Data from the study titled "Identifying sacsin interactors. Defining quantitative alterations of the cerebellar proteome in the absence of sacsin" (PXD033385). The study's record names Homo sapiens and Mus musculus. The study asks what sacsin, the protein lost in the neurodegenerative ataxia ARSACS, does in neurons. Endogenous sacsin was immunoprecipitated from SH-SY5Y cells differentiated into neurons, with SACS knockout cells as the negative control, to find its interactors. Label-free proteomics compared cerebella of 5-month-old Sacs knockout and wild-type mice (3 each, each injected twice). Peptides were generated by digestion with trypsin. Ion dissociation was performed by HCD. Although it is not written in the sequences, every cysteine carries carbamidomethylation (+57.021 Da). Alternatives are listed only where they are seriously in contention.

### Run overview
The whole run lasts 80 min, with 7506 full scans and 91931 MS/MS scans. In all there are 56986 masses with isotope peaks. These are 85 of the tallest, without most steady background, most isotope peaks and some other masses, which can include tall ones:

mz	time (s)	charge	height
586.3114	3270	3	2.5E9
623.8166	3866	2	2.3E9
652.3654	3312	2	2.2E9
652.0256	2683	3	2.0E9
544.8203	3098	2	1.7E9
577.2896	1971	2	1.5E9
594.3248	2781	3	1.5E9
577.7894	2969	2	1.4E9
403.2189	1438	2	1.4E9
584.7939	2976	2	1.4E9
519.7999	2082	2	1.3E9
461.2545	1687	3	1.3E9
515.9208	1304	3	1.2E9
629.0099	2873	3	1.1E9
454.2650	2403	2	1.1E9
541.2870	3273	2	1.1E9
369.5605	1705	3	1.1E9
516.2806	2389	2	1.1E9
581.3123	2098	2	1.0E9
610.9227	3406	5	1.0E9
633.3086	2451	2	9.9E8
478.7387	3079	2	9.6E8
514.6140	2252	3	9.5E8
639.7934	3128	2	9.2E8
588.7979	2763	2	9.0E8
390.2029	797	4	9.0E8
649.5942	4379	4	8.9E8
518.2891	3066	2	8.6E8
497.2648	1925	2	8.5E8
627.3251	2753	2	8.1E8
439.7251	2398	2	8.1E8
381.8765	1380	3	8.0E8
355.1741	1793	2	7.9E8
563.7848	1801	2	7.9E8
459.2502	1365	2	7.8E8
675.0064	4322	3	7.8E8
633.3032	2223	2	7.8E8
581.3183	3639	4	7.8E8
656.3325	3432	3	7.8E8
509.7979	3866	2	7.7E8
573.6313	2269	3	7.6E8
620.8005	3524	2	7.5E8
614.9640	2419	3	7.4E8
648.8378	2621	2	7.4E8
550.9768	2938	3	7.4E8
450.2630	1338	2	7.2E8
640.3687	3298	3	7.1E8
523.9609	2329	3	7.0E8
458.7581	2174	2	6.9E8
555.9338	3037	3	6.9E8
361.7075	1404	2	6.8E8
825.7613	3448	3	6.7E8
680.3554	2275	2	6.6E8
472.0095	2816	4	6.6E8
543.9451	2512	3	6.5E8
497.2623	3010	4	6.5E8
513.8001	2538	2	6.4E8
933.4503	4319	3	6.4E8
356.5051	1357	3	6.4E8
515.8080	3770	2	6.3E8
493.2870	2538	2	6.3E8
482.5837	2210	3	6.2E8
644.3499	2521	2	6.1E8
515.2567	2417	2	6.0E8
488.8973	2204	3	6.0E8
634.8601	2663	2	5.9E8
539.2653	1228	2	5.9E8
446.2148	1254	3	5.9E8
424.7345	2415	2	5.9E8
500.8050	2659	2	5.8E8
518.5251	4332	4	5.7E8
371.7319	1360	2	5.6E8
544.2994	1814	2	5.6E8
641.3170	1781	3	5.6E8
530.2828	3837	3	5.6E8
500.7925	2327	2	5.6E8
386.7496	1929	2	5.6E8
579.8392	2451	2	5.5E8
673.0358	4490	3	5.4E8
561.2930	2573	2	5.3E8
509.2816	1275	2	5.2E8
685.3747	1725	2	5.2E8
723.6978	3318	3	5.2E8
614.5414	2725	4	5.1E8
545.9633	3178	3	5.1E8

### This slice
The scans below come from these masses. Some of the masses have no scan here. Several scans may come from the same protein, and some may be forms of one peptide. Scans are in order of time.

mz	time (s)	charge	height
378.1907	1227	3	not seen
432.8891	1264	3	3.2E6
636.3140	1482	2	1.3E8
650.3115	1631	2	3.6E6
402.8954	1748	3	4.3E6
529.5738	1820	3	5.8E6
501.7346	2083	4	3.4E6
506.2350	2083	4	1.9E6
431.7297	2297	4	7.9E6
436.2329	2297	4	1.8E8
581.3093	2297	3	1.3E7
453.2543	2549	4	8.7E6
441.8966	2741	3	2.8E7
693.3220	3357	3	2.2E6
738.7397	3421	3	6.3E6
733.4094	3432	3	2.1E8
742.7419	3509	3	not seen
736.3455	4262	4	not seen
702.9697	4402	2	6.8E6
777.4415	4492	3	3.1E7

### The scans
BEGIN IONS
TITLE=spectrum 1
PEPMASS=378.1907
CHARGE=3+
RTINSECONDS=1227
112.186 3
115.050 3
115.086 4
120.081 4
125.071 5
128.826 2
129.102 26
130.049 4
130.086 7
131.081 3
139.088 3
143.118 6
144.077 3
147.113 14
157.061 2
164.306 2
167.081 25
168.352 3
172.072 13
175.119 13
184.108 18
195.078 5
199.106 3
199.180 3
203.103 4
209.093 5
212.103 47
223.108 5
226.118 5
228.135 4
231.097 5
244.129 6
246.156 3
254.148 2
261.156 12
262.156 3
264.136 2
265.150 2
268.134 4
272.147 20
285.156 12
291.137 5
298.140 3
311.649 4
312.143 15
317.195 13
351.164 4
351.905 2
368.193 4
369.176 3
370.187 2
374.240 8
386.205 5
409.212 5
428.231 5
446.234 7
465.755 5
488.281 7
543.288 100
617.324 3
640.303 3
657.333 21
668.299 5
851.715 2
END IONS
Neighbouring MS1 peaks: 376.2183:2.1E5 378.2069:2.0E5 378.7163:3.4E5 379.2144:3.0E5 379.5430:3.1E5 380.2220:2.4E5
Labelled peaks: y1+ +K (147.113), y2+ +N (261.156), y2++ (131.081), y3+ +L (374.240), y4+ +N (488.281), y5+ +E (617.324), b2+ +NG (172.072), b3+ +I (285.156), b4+ +T (386.205), y1-H2O+ (129.102), y1-NH3+ (130.086), y2-NH3+ (244.129), b4-H2O+ (368.193), b4-NH3+ (369.176), a2+ (144.077)
Rank 1: NGITEENLNK with an M+1 precursor - strong, 90%

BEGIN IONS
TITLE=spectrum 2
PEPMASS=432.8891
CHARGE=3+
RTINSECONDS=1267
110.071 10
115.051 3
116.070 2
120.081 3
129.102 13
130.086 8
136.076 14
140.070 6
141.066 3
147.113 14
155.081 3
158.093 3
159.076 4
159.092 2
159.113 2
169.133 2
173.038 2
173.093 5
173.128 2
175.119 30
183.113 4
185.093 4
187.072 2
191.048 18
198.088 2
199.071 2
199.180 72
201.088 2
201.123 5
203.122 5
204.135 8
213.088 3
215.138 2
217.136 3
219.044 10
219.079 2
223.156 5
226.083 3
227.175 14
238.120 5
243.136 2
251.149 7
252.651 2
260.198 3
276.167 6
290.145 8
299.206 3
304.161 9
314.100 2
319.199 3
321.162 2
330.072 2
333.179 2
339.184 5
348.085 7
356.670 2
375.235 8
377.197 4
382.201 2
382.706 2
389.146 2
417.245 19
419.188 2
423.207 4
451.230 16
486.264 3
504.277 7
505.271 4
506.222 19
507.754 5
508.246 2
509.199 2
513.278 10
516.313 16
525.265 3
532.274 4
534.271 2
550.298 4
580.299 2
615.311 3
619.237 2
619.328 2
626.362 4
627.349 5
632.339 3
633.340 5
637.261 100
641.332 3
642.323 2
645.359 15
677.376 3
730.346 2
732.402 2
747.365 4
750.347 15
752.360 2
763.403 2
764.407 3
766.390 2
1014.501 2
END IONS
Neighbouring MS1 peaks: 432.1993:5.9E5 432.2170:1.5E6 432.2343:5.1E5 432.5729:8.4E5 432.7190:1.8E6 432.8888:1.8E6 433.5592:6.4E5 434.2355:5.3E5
Labelled peaks: y1+ +R (175.119), y2+ +T (276.167), y3+ +V (375.235), y4+ +E (504.277), y5+ +Q (632.339), y6+ +S(fo) (747.365), y10++ (580.299), b2+ +HI (251.149), b4+ +AE (451.230), b5+ +V (550.298), y1-NH3+ (158.093), y4-H2O+ (486.264), y5-NH3+ (615.311), a2+ (223.156), imm. H (110.071)
Rank 1: HIAEVS(fo)QEVTR - strong, 90%

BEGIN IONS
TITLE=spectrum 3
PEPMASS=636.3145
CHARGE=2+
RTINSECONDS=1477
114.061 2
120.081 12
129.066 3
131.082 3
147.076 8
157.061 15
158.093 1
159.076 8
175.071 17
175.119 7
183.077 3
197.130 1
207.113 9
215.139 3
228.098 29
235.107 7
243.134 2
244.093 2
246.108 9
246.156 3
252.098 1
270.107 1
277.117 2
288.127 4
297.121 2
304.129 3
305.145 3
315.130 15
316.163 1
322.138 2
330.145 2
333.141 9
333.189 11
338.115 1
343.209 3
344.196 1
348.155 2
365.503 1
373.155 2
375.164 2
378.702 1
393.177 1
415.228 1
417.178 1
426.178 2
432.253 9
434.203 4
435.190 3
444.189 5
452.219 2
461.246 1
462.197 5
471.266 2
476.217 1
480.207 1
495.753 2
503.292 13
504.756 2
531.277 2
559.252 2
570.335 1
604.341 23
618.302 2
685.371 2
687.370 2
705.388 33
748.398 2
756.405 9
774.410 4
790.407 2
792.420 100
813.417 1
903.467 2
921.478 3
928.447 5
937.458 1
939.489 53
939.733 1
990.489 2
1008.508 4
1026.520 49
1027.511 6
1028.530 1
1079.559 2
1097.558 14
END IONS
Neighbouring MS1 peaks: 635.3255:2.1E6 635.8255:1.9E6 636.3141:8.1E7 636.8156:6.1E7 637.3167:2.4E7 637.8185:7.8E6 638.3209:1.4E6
Labelled peaks: y1+ +R (175.119), y2+ +A (246.156), y3+ +S (333.189), y4+ +V (432.253), y5+ +A (503.292), y6+ +T (604.341), y7+ +T (705.388), y8+ +S (792.420), y9+ +F (939.489), y10+ +S (1026.520), y11+ +A (1097.558), b2+ +SS (175.071), b3+ +A (246.108), b4+ +S (333.141), b5+ +F (480.207), y1-NH3+ (158.093), y3-NH3+ (316.163), y4-NH3+ (415.228), y7-H2O++ (344.196), y8-H2O+ (774.410), y9-H2O+ (921.478), y9-H2O++ (461.246), y10-H2O+ (1008.508), y10-H2O++ (504.756), b2-H2O+ (157.061), b3-H2O+ (228.098), b4-H2O+ (315.130), b5-H2O+ (462.197), a2+ (147.076), a4+ (305.145), internal SA-CO (131.082), internal SA (159.076), internal SF-CO (207.113), internal SF (235.107), internal SFS-H2O (304.129), internal SFS (322.138), internal SASF (393.177), imm. F (120.081)
Rank 1: SSASFSTTAVSAR - very strong, 99%

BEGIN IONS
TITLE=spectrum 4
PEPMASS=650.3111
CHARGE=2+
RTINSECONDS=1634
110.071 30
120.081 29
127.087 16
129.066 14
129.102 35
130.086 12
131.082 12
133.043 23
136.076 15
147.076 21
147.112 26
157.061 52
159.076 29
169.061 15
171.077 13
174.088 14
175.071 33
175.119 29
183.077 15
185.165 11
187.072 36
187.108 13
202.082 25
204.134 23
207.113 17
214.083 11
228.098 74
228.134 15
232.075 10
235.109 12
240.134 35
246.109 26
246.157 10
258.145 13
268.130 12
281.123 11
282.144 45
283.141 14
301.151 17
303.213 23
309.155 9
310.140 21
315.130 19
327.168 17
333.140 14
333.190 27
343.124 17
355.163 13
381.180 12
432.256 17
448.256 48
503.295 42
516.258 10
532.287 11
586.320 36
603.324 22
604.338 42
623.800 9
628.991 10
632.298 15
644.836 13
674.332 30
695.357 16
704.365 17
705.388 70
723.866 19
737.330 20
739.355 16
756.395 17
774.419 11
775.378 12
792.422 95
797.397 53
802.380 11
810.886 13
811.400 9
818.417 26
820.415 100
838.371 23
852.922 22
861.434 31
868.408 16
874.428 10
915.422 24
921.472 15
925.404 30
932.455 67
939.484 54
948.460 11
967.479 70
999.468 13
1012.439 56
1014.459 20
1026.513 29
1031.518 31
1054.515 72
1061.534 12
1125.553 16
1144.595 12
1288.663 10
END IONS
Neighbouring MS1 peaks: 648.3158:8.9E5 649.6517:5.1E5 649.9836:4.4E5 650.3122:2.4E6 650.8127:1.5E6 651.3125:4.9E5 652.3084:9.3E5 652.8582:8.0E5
Relative to scan 3, this peptide measures about 27.99 Da heavier. Recurring here: that scan's b4+, y1+, y2+, y3+, y4+, y5+, y6+ and y7+. Moved by the same mass: scan 3's y8+ to 820.415, y9+ to 967.479, y10+ to 1054.515, y11+ to 1125.553.
Labelled peaks: y1+ +R (175.119), y2+ +A (246.157), y3+ +S (333.190), y4+ +V (432.256), y5+ +A (503.295), y6+ +T (604.338), y7+ +T (705.388), y8+ +S(fo) (820.415), y9+ +F (967.479), y10+ +S (1054.515), y11+ +A (1125.553), b2+ +SS (175.071), b3+ +A (246.109), b4+ +S (333.140), b2-H2O+ (157.061), b3-H2O+ (228.098), b4-H2O+ (315.130), a2+ (147.076), internal AVS-H2O (240.134), internal AVS (258.145), imm. F (120.081)
Rank 1: SSASFS(fo)TTAVSAR - moderate, 65% or SSAS(fo)FSTTAVSAR - very weak, 20% or other - very weak, 15%
The site of the modification is ambiguous.

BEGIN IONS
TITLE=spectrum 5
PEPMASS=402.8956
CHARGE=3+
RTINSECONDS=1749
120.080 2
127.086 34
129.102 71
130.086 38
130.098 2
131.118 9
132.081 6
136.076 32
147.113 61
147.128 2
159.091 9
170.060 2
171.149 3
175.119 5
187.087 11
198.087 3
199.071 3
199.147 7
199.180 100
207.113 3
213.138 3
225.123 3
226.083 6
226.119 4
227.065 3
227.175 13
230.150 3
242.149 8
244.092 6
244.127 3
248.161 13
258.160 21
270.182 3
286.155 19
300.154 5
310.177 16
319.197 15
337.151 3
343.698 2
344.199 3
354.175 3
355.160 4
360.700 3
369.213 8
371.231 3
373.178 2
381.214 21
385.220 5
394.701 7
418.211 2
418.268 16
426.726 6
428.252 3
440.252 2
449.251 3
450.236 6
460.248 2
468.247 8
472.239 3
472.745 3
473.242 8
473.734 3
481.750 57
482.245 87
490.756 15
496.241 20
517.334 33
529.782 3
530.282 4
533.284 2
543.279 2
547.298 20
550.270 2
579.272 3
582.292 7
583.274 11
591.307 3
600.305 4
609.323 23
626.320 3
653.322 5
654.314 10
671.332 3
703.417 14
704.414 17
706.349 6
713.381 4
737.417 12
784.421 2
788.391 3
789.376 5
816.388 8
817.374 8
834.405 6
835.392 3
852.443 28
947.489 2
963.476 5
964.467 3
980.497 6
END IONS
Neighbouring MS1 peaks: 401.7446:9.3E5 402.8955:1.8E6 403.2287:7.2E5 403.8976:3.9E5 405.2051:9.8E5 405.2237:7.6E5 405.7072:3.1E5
Labelled peaks: y1+ +K (147.113), y2+ +Y (310.177), y3+ +A (381.214), y4+ +D (496.241), y5+ +L (609.323), y6+ +K (737.417), y6++ (369.213), y7+ +D (852.443), y7++ (426.726), y8+ +Q (980.497), y8++ (490.756), y9++ +I (547.298), b2+ +LI (227.175), b8++ (449.251), y1-H2O+ (129.102), y1-NH3+ (130.086), y5-H2O+ (591.307), y6-NH3++ (360.700), y7-NH3++ (418.211), y8-NH3+ (963.476), y8-H2O++ (481.750), y8-NH3++ (482.245), b8-H2O++ (440.252), a2+ (199.180), internal IQ (242.149), internal QD (244.092), internal DK (244.127), internal LDA (300.154), internal KLDA (428.252), internal DKLD (472.239), imm. Y (136.076)
Rank 1: LIQDKLDAYK - very strong, 99%

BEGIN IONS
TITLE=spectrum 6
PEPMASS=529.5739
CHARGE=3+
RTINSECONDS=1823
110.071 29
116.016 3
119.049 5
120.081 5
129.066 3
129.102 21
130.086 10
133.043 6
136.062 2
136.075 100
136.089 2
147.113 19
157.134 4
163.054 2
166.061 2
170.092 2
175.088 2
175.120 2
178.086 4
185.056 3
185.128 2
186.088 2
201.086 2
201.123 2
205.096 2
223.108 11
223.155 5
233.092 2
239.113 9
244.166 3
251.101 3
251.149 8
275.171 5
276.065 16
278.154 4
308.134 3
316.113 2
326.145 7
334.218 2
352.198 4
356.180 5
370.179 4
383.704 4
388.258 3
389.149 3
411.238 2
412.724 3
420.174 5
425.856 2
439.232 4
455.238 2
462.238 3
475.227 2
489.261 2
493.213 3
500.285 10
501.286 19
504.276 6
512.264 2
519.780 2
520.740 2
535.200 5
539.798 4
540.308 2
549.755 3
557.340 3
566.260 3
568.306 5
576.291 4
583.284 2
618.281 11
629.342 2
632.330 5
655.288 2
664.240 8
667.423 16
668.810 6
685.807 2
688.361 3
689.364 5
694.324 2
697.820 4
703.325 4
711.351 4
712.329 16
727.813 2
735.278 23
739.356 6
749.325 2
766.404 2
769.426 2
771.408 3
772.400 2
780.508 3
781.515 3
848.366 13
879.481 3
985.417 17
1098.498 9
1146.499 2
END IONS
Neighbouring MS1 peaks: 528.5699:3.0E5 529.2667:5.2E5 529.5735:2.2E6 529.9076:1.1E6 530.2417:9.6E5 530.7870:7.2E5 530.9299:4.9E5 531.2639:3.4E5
Labelled peaks: y1+ +K (147.113), y2+ +M (278.154), y4+ +D(-h2o)C (535.200), y5+ +E (664.240), y6+ +A (735.278), y7+ +L (848.366), y8+ +H (985.417), y8++ (493.213), y9+ +L (1098.498), y9++ (549.755), y10++ +H (618.281), y11++ +T (668.810), y12++ +S (712.329), b2+ +YS (251.101), b6+ (739.356), b6++ (370.179), b8++ +LA (462.238), b11++ +ED(-h2o)C (655.288), y1-H2O+ (129.102), y1-NH3+ (130.086), y3-H2O+ (420.174), y12-H2O++ (703.325), b2-H2O+ (233.092), b10-H2O++ (566.260), a2+ (223.108), internal LA-CO (157.134), internal LA (185.128), internal AE (201.086), internal HL-CO (223.155), internal TH (239.113), internal HL (251.149), internal STH-H2O (308.134), internal STH (326.145), internal THL (352.198), internal STHL (439.232), imm. H (110.071), imm. C(cam) (133.043), imm. Y (136.075)
Rank 1: YSTHLHLAED(-h2o)CMK - strong, 85% or YSTHLHLAE(-h2o)DCMK - very weak, 5%
The site of the modification is ambiguous.

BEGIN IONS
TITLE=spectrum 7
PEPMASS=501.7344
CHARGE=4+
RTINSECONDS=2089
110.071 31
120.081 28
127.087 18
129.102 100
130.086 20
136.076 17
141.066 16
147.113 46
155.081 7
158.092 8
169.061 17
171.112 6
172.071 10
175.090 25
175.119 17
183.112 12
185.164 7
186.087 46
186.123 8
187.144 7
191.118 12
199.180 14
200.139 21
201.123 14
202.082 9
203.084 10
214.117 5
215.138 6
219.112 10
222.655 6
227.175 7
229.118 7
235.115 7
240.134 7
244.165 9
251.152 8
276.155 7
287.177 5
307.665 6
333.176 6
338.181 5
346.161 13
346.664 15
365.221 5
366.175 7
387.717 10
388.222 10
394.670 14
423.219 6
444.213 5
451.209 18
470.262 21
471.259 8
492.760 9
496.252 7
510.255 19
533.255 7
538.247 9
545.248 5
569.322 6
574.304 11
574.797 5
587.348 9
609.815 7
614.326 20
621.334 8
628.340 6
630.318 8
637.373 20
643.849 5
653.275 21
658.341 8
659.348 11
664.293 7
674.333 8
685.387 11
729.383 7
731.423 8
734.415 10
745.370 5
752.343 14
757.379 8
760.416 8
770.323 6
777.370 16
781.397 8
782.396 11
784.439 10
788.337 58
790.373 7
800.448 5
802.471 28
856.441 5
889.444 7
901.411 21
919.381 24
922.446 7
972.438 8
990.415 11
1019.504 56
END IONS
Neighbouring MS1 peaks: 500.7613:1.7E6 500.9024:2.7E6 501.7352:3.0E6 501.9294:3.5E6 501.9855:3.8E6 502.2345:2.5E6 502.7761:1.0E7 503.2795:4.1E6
Labelled peaks: y1+ +K (147.113), y2+ +E (276.155), y3+ +G (333.176), y5+ +AE (533.255), y8+ +GT(-h2o)D (788.337), y8++ (394.670), y9+ +M (919.381), y10+ +A (990.415), b5+ (658.341), b7+ +QD (901.411), b7++ (451.209), y1-H2O+ (129.102), y1-NH3+ (130.086), y4-H2O+ (444.213), y8-H2O+ (770.323)
Rank 1: LCRVEQDLAMGT(-h2o)DAEGEK - weak, 60% or LCRVEQDLAMGTD(-h2o)AEGEK - very weak, 25% or other - very weak, 15%
The site of the modification is ambiguous.

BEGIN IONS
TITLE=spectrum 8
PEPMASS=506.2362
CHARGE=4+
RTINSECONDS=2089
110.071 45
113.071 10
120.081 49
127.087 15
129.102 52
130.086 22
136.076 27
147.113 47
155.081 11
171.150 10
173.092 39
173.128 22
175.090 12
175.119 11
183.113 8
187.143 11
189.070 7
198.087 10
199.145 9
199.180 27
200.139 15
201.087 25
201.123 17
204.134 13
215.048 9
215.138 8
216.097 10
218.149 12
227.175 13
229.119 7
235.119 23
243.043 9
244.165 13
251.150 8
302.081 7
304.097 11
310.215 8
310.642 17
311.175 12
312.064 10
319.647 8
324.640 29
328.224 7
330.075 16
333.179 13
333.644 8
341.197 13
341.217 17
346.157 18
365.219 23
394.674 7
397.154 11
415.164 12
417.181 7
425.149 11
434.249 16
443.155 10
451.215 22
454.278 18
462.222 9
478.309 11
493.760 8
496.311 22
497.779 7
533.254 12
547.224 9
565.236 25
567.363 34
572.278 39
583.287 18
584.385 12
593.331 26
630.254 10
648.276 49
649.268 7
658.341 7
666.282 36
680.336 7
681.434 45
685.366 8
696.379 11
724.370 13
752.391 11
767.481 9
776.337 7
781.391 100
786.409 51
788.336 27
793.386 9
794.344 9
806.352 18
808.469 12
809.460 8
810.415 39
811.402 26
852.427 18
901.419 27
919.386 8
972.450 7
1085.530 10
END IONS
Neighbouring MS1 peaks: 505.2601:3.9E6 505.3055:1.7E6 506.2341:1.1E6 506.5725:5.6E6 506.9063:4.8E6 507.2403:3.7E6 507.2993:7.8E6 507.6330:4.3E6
Labelled peaks: y1+ +K (147.113), y3+ +GE (333.179), y4+ +E (462.222), y5+ +A (533.254), y6+ +D (648.276), y6++ (324.640), y8+ +GT (806.352), b5+ (658.341), b7+ +QD (901.419), b7++ (451.215), b9+ +LA (1085.530), y1-H2O+ (129.102), y1-NH3+ (130.086), y8-H2O+ (788.336), y8-H2O++ (394.674), y9-H2O+ (919.386)
Rank 1: LCRVEQDLAMGTDAEGEK - very strong, 99%
Looks chimeric with: HPESNTAGMDIFAK, 3+, precursor 506.57. Ions: y2+ (218.149), b2+ (235.119), y3+ (365.219), b5+ (565.236), y5+ (593.331), b6+ (666.282), y6+ (724.370), y7+ (781.391), b8+ (794.344), y8+ (852.427)

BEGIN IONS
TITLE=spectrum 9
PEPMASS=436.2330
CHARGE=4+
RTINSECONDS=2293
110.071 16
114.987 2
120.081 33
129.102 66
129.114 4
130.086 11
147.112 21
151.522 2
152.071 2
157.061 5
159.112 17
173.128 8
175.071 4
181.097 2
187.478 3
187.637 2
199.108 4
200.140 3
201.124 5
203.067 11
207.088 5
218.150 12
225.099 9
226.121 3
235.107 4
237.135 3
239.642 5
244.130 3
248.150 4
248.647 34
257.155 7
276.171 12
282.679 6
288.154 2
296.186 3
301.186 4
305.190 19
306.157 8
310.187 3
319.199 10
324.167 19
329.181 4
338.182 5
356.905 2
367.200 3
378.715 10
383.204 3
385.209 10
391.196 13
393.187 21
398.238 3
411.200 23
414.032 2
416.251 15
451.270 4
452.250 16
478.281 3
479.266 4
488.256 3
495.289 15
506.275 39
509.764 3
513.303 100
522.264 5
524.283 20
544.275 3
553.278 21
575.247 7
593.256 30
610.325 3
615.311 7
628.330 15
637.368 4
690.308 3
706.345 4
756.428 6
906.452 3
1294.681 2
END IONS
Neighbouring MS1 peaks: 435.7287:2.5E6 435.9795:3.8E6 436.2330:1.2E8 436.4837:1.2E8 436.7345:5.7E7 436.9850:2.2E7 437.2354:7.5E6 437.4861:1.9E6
Labelled peaks: y1+ +K (147.112), y2+ +A (218.150), y3+ +T (319.199), y4+ +P (416.251), y5+ +P (513.303), y5++ (257.155), y6+ +D (628.330), y7+ +K (756.428), y7++ (378.715), y8++ +F (452.250), y9++ +D (509.764), y10++ +S (553.278), b3+ +SVH (324.167), b4+ +S (411.200), b5+ +L (524.283), b6+ +I (637.368), b11++ (615.311), y1-H2O+ (129.102), y1-NH3+ (130.086), y2-H2O+ (200.140), y2-NH3+ (201.124), y3-H2O+ (301.186), y4-H2O+ (398.238), y5-H2O+ (495.289), y5-H2O++ (248.150), y6-H2O+ (610.325), y10-H2O++ (544.275), b3-H2O+ (306.157), b4-H2O+ (393.187), b5-H2O+ (506.275), a2+ (159.112), a4+ (383.204), internal SD-CO (175.071), internal PT-H2O (181.097), internal PT (199.108), internal SD (203.067), internal HS-H2O (207.088), internal HS (225.099), internal VH (237.135), internal KD (244.130), internal FK (276.171), internal HSL (338.182), internal PPTA (367.200), internal DFK (391.196), internal HSLI (451.270), imm. H (110.071), imm. F (120.081)
Rank 1: SVHSLISDFKDPPTAK - very strong, 98%

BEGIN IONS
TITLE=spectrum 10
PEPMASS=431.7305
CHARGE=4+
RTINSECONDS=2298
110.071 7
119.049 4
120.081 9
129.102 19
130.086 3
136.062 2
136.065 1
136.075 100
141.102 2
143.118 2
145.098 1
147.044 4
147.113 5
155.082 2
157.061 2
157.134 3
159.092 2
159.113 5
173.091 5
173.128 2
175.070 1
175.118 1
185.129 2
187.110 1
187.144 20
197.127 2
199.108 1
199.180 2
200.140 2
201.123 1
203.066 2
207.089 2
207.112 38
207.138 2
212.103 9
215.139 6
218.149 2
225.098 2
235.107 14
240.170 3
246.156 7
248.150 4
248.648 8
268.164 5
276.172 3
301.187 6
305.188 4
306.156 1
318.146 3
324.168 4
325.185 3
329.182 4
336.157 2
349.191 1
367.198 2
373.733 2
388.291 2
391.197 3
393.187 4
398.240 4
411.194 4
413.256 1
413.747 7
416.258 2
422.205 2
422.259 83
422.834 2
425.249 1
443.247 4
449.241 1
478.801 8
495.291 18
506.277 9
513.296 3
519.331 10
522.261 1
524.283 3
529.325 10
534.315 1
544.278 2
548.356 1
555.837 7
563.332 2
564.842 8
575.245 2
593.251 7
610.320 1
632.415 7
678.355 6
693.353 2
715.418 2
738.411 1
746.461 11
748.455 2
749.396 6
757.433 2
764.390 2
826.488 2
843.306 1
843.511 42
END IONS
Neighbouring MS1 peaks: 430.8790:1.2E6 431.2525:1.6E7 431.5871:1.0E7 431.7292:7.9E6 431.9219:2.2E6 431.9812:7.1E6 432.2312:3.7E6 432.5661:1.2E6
Labelled peaks: no ion series assigned
Rank 1: none found

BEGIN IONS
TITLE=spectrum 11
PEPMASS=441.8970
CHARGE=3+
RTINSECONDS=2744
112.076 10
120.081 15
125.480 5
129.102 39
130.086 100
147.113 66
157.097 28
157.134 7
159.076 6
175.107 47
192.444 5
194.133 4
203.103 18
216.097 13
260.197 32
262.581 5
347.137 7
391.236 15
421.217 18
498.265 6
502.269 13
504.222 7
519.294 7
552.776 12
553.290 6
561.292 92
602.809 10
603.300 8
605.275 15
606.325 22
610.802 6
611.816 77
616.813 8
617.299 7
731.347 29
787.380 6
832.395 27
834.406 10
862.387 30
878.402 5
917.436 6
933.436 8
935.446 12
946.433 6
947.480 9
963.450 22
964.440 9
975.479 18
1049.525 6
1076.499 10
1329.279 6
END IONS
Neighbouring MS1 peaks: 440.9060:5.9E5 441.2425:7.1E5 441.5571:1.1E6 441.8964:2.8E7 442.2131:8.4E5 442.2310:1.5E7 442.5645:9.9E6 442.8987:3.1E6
Labelled peaks: y1+ +K (147.113), y2+ +L (260.197), y3+ +M (391.236), y4+ +Q (519.294), y5+ +S (606.325), y9++ (561.292), y10++ +T (611.816), b2+ +TT (203.103), b5+ +MRD (605.275), b8+ +LSQ (933.436), y1-H2O+ (129.102), y1-NH3+ (130.086), y4-NH3+ (502.269), y9-NH3++ (552.776), y10-H2O++ (602.809), y10-NH3++ (603.300), b7-H2O+ (787.380), a2+ (175.107), internal SQ (216.097), internal SQM (347.137), internal TMRD (504.222)
Rank 1: TTMRDLSQMLK - very strong, 99%

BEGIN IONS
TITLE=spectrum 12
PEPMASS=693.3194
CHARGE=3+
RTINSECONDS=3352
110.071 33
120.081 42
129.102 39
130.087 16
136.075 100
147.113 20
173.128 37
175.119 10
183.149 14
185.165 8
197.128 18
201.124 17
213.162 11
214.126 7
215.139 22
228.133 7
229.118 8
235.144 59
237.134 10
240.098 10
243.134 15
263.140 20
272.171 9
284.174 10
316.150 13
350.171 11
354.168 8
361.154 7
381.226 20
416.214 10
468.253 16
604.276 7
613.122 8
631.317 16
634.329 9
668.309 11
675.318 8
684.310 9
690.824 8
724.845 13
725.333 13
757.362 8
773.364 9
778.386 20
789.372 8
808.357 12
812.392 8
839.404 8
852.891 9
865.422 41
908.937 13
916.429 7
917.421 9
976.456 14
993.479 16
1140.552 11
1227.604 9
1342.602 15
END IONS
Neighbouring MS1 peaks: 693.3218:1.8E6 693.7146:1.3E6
Labelled peaks: y1+ +K (147.113), y2+ +H (284.174), y3+ +P (381.226), y4+ +S (468.253), y5+ +Y (631.317), y6+ +F (778.386), y7+ +S (865.422), y8+ +Q (993.479), y9+ +F (1140.552), y11+ +DS (1342.602), y14++ +DSA (808.357), b2+ +VY (263.140), b3+ +S (350.171), y1-H2O+ (129.102), y1-NH3+ (130.087), y8-NH3+ (976.456), a2+ (235.144), internal SL-CO (173.128), internal SL (201.124), internal LD (229.118), internal SLD (316.150), imm. H (110.071), imm. F (120.081), imm. Y (136.075)
Rank 1: VYSLDSADSFQSFYSPHK - very strong, 99%

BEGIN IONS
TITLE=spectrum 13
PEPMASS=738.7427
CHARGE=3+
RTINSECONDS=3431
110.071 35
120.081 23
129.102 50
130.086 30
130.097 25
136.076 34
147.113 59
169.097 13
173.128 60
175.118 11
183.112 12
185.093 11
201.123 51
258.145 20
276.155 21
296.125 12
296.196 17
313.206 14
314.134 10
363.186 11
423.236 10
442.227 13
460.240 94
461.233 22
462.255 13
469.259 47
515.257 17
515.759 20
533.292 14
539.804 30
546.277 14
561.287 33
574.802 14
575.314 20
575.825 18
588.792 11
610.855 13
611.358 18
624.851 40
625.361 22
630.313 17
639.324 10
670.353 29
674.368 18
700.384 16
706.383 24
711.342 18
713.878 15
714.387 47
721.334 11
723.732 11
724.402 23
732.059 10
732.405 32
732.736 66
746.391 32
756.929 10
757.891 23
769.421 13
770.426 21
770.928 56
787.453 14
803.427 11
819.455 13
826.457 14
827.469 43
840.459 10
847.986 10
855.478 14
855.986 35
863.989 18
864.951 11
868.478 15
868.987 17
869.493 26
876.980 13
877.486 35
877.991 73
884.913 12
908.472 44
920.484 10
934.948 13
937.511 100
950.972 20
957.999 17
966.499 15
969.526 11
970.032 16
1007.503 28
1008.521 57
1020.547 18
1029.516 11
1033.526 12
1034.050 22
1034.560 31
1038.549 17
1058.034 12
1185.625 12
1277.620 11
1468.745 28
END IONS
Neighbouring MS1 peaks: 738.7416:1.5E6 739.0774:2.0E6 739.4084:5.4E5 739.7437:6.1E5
Labelled peaks: no ion series assigned
Rank 1: unassigned

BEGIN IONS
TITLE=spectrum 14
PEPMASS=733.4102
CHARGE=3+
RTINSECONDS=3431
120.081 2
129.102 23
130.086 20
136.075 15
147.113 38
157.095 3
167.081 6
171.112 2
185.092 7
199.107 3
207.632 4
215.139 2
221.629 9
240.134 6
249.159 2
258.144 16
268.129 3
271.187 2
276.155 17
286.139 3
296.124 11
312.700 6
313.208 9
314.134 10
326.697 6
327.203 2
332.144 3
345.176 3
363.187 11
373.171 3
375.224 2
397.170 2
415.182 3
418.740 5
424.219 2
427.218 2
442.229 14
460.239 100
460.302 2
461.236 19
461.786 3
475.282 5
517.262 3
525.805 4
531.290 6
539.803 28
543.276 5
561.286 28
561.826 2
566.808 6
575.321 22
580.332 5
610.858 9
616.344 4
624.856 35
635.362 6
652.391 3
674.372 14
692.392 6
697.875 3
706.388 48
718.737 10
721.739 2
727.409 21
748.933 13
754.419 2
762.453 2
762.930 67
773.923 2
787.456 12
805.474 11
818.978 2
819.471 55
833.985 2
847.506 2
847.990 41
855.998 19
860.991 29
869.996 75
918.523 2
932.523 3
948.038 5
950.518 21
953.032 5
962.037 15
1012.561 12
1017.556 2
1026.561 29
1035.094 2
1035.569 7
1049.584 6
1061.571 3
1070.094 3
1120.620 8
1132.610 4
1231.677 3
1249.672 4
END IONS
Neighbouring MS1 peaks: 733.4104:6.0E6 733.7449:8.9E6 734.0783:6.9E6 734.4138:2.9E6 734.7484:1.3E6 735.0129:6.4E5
Labelled peaks: y1+ +K (147.113), y2+ +E (276.155), y3+ +S (363.187), y4+ +P (460.239), y5+ +T (561.286), y6+ +I (674.372), y7+ +L (787.456), y8+ +Y (950.518), y9+ +V (1049.584), y10+ +A (1120.620), y11+ +E (1249.672), y14++ +PSL (773.923), b2+ +RR (313.208), b3++ +E (221.629), b5+ +PL (652.391), b5++ (326.697), b6++ +P (375.224), b7++ +S (418.740), b8++ +L (475.282), b9++ +E (539.803), b10++ +A (575.321), b11++ +V (624.856), b12++ +Y (706.388), b13++ +L (762.930), b14++ +I (819.471), b15++ +T (869.996), b16++ +P (918.523), b17++ +S (962.037), b18++ +E (1026.561), y1-H2O+ (129.102), y1-NH3+ (130.086), y2-H2O+ (258.144), y3-H2O+ (345.176), y4-H2O+ (442.229), y5-H2O+ (543.276), y18-H2O++ (1012.561), b5-NH3+ (635.362), b8-NH3+ (932.523), b9-NH3+ (1061.571), b9-NH3++ (531.290), b10-NH3+ (1132.610), b10-NH3++ (566.808), b11-NH3+ (1231.677), b11-NH3++ (616.344), b12-NH3++ (697.875), b13-NH3++ (754.419), b15-H2O++ (860.991), b17-H2O++ (953.032), b18-H2O++ (1017.556), precursor-H2O+++ (727.409), internal PS-CO (157.095), internal PS-H2O (167.081), internal AV (171.112), internal PS (185.092), internal TP (199.107), internal IT (215.139), internal TPS-H2O (268.129), internal TPS (286.139), internal PSE-H2O (296.124), internal PSE (314.134), internal TPSE (415.182), internal PSLE (427.218), imm. Y (136.075)
Rank 1: RREPLPSLEAVYLITPSEK - very strong, 99%

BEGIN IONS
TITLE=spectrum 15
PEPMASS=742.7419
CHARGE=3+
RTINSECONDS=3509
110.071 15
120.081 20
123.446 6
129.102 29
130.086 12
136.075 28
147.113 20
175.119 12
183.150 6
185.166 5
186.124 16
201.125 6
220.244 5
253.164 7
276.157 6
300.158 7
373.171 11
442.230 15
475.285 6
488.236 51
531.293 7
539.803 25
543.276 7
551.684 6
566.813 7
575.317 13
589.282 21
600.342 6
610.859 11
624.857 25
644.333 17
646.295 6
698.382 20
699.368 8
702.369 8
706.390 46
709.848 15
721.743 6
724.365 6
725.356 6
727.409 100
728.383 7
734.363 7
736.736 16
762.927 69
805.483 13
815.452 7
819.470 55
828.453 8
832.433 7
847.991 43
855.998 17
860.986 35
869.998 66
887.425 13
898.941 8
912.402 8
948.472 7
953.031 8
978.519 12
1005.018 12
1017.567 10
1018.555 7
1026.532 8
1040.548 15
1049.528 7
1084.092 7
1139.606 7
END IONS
Compared with scan 14, the neutral mass is about 28.00 Da heavier. Recurring here: scan 14's b10++, b11++, b12++, b13++, b14++, b15++, y1+ and y2+. Shifted by that mass, divided by the ion's charge: scan 14's b18++ to 1040.548, y4+ to 488.236, y5+ to 589.282, y6+ to 702.369, y7+ to 815.452.
Labelled peaks: y1+ +K (147.113), y2+ +E (276.157), y4+ +PS(fo) (488.236), y5+ +T (589.282), y6+ +I (702.369), y7+ +L (815.452), y8+ +Y (978.519), b8++ (475.285), b9++ +E (539.803), b10++ +A (575.317), b11++ +V (624.857), b12++ +Y (706.390), b13++ +L (762.927), b14++ +I (819.470), b15++ +T (869.998), b18++ +PS(fo)E (1040.548), y1-H2O+ (129.102), y1-NH3+ (130.086), y3-H2O+ (373.171), b9-NH3++ (531.293), b10-NH3++ (566.813), b15-H2O++ (860.986), precursor-H2O+++ (736.736), internal SL (201.125), internal EAV (300.158), imm. Y (136.075)
Rank 1: RREPLPSLEAVYLITPS(fo)EK - strong, 90%

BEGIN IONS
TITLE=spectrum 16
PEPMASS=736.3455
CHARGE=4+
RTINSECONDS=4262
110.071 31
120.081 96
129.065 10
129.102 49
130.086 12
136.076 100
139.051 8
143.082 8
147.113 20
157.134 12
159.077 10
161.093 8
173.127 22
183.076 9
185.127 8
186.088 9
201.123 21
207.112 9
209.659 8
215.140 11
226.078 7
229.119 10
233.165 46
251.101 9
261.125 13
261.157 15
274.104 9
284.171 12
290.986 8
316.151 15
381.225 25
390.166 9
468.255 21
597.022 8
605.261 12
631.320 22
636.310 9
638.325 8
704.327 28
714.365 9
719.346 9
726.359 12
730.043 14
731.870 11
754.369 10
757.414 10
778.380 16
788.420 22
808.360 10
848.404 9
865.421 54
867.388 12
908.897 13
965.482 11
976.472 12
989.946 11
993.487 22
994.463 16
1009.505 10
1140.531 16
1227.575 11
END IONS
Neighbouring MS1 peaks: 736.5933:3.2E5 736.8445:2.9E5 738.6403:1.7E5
Against scan 12, the neutral mass is about 864.42 Da heavier. The peaks in common include that scan's y2+, y3+, y4+, y5+, y6+, y8+, y9+ and y14++.
Labelled peaks: y1+ +K (147.113), y2+ +H (284.171), y3+ +P (381.225), y4+ +S (468.255), y5+ +Y (631.320), y6+ +F (778.380), y8+ +QS (993.487), y9+ +F (1140.531), y10+ +S (1227.575), y14++ (808.360), y17++ +YSL (989.946), b2+ +FL (261.157), b7+ (865.421), y1-H2O+ (129.102), y1-NH3+ (130.086), y7-NH3+ (848.404), b6-H2O+ (719.346), a2+ (233.165), internal SA (159.077), internal SL-CO (173.127), internal SL (201.123), internal LD (229.119), internal YS (251.101), internal PY (261.125), internal DSA (274.104), internal SLD (316.151), internal PYE (390.166), internal PYESQV (704.327), imm. H (110.071), imm. F (120.081), imm. Y (136.076)
Rank 1: FLPYESQVYSLDSADSFQSFYSPHK - very strong, 99%

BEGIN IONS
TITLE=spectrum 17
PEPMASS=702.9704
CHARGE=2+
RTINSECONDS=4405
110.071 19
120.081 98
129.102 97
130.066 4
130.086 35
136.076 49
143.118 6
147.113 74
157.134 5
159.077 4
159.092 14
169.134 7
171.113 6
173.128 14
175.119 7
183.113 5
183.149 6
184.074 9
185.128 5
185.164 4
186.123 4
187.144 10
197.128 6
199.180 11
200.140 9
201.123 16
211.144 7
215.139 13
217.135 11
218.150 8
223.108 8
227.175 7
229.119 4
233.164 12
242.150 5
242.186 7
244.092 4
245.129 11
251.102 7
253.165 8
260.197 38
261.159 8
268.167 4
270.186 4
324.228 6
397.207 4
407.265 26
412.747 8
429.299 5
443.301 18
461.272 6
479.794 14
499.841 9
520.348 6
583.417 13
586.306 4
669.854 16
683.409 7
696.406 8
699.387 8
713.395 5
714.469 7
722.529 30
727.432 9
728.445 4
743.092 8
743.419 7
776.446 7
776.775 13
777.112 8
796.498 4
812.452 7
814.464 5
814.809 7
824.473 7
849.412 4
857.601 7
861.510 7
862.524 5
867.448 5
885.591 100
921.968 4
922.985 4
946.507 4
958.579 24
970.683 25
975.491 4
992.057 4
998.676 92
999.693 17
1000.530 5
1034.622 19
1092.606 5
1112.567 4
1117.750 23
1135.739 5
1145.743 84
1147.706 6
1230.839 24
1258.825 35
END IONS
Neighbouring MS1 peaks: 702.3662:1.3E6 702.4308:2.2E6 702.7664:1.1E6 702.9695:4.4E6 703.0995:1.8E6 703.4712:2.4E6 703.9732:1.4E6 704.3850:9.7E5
Labelled peaks: y1+ +K (147.113), y2+ +L (260.197), y3+ +F (407.265), y4+ +I (520.348), y5+ +Y (683.409), y6+ +L (796.498), y9+ +IIL (1135.739), b6+ (722.529), b7+ +Y (885.591), b7++ (443.301), b8+ +I (998.676), b8++ (499.841), b9+ +F (1145.743), b10+ +L (1258.825), y1-H2O+ (129.102), y1-NH3+ (130.086), y2-H2O+ (242.186), b2-NH3+ (253.165), a7+ (857.601), a8+ (970.683), a9+ (1117.750), a10+ (1230.839), internal II-CO (199.180), internal II (227.175), internal IF-CO (233.164), internal IF (261.159), imm. F (120.081), imm. Y (136.076)
Rank 1: IRIILLYIFLK - very strong, 99%

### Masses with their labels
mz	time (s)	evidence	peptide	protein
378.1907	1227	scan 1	NGITEENLNK with an M+1 precursor	Stxbp1
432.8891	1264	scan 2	HIAEVS(fo)QEVTR	Stxbp1
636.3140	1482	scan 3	SSASFSTTAVSAR	Stxbp1
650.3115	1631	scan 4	SSASFS(fo)TTAVSAR (site uncertain)	Stxbp1
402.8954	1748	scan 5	LIQDKLDAYK	Stxbp1
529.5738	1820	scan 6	YSTHLHLAED(-h2o)CMK (site uncertain)	Stxbp1
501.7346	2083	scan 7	LCRVEQDLAMGT(-h2o)DAEGEK (site uncertain)	Stxbp1
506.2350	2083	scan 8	LCRVEQDLAMGTDAEGEK	Stxbp1
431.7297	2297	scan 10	unknown	-
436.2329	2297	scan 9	SVHSLISDFKDPPTAK	Stxbp1
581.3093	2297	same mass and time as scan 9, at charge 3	SVHSLISDFKDPPTAK	Stxbp1
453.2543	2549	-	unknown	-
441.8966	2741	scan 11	TTMRDLSQMLK	Stxbp1
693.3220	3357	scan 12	VYSLDSADSFQSFYSPHK	Stxbp1
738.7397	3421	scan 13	unknown	-
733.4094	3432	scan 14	RREPLPSLEAVYLITPSEK	Stxbp1
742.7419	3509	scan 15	RREPLPSLEAVYLITPS(fo)EK	Stxbp1
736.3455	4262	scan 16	FLPYESQVYSLDSADSFQSFYSPHK	Stxbp1
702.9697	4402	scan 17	IRIILLYIFLK	Stxbp1
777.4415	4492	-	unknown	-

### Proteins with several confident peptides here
- Scans 1, 2, 3, 4, 5, 6, 7, 8, 9, 11, 12, 14, 15, 16 and 17: 12 peptides of Syntaxin-binding protein 1 (Stxbp1, O08599). These scans cover residues 64-98, 137-161, 204-213, 295-305, 322-332, 344-356, 365-382, 405-425 and 506-518 of its 594 residues.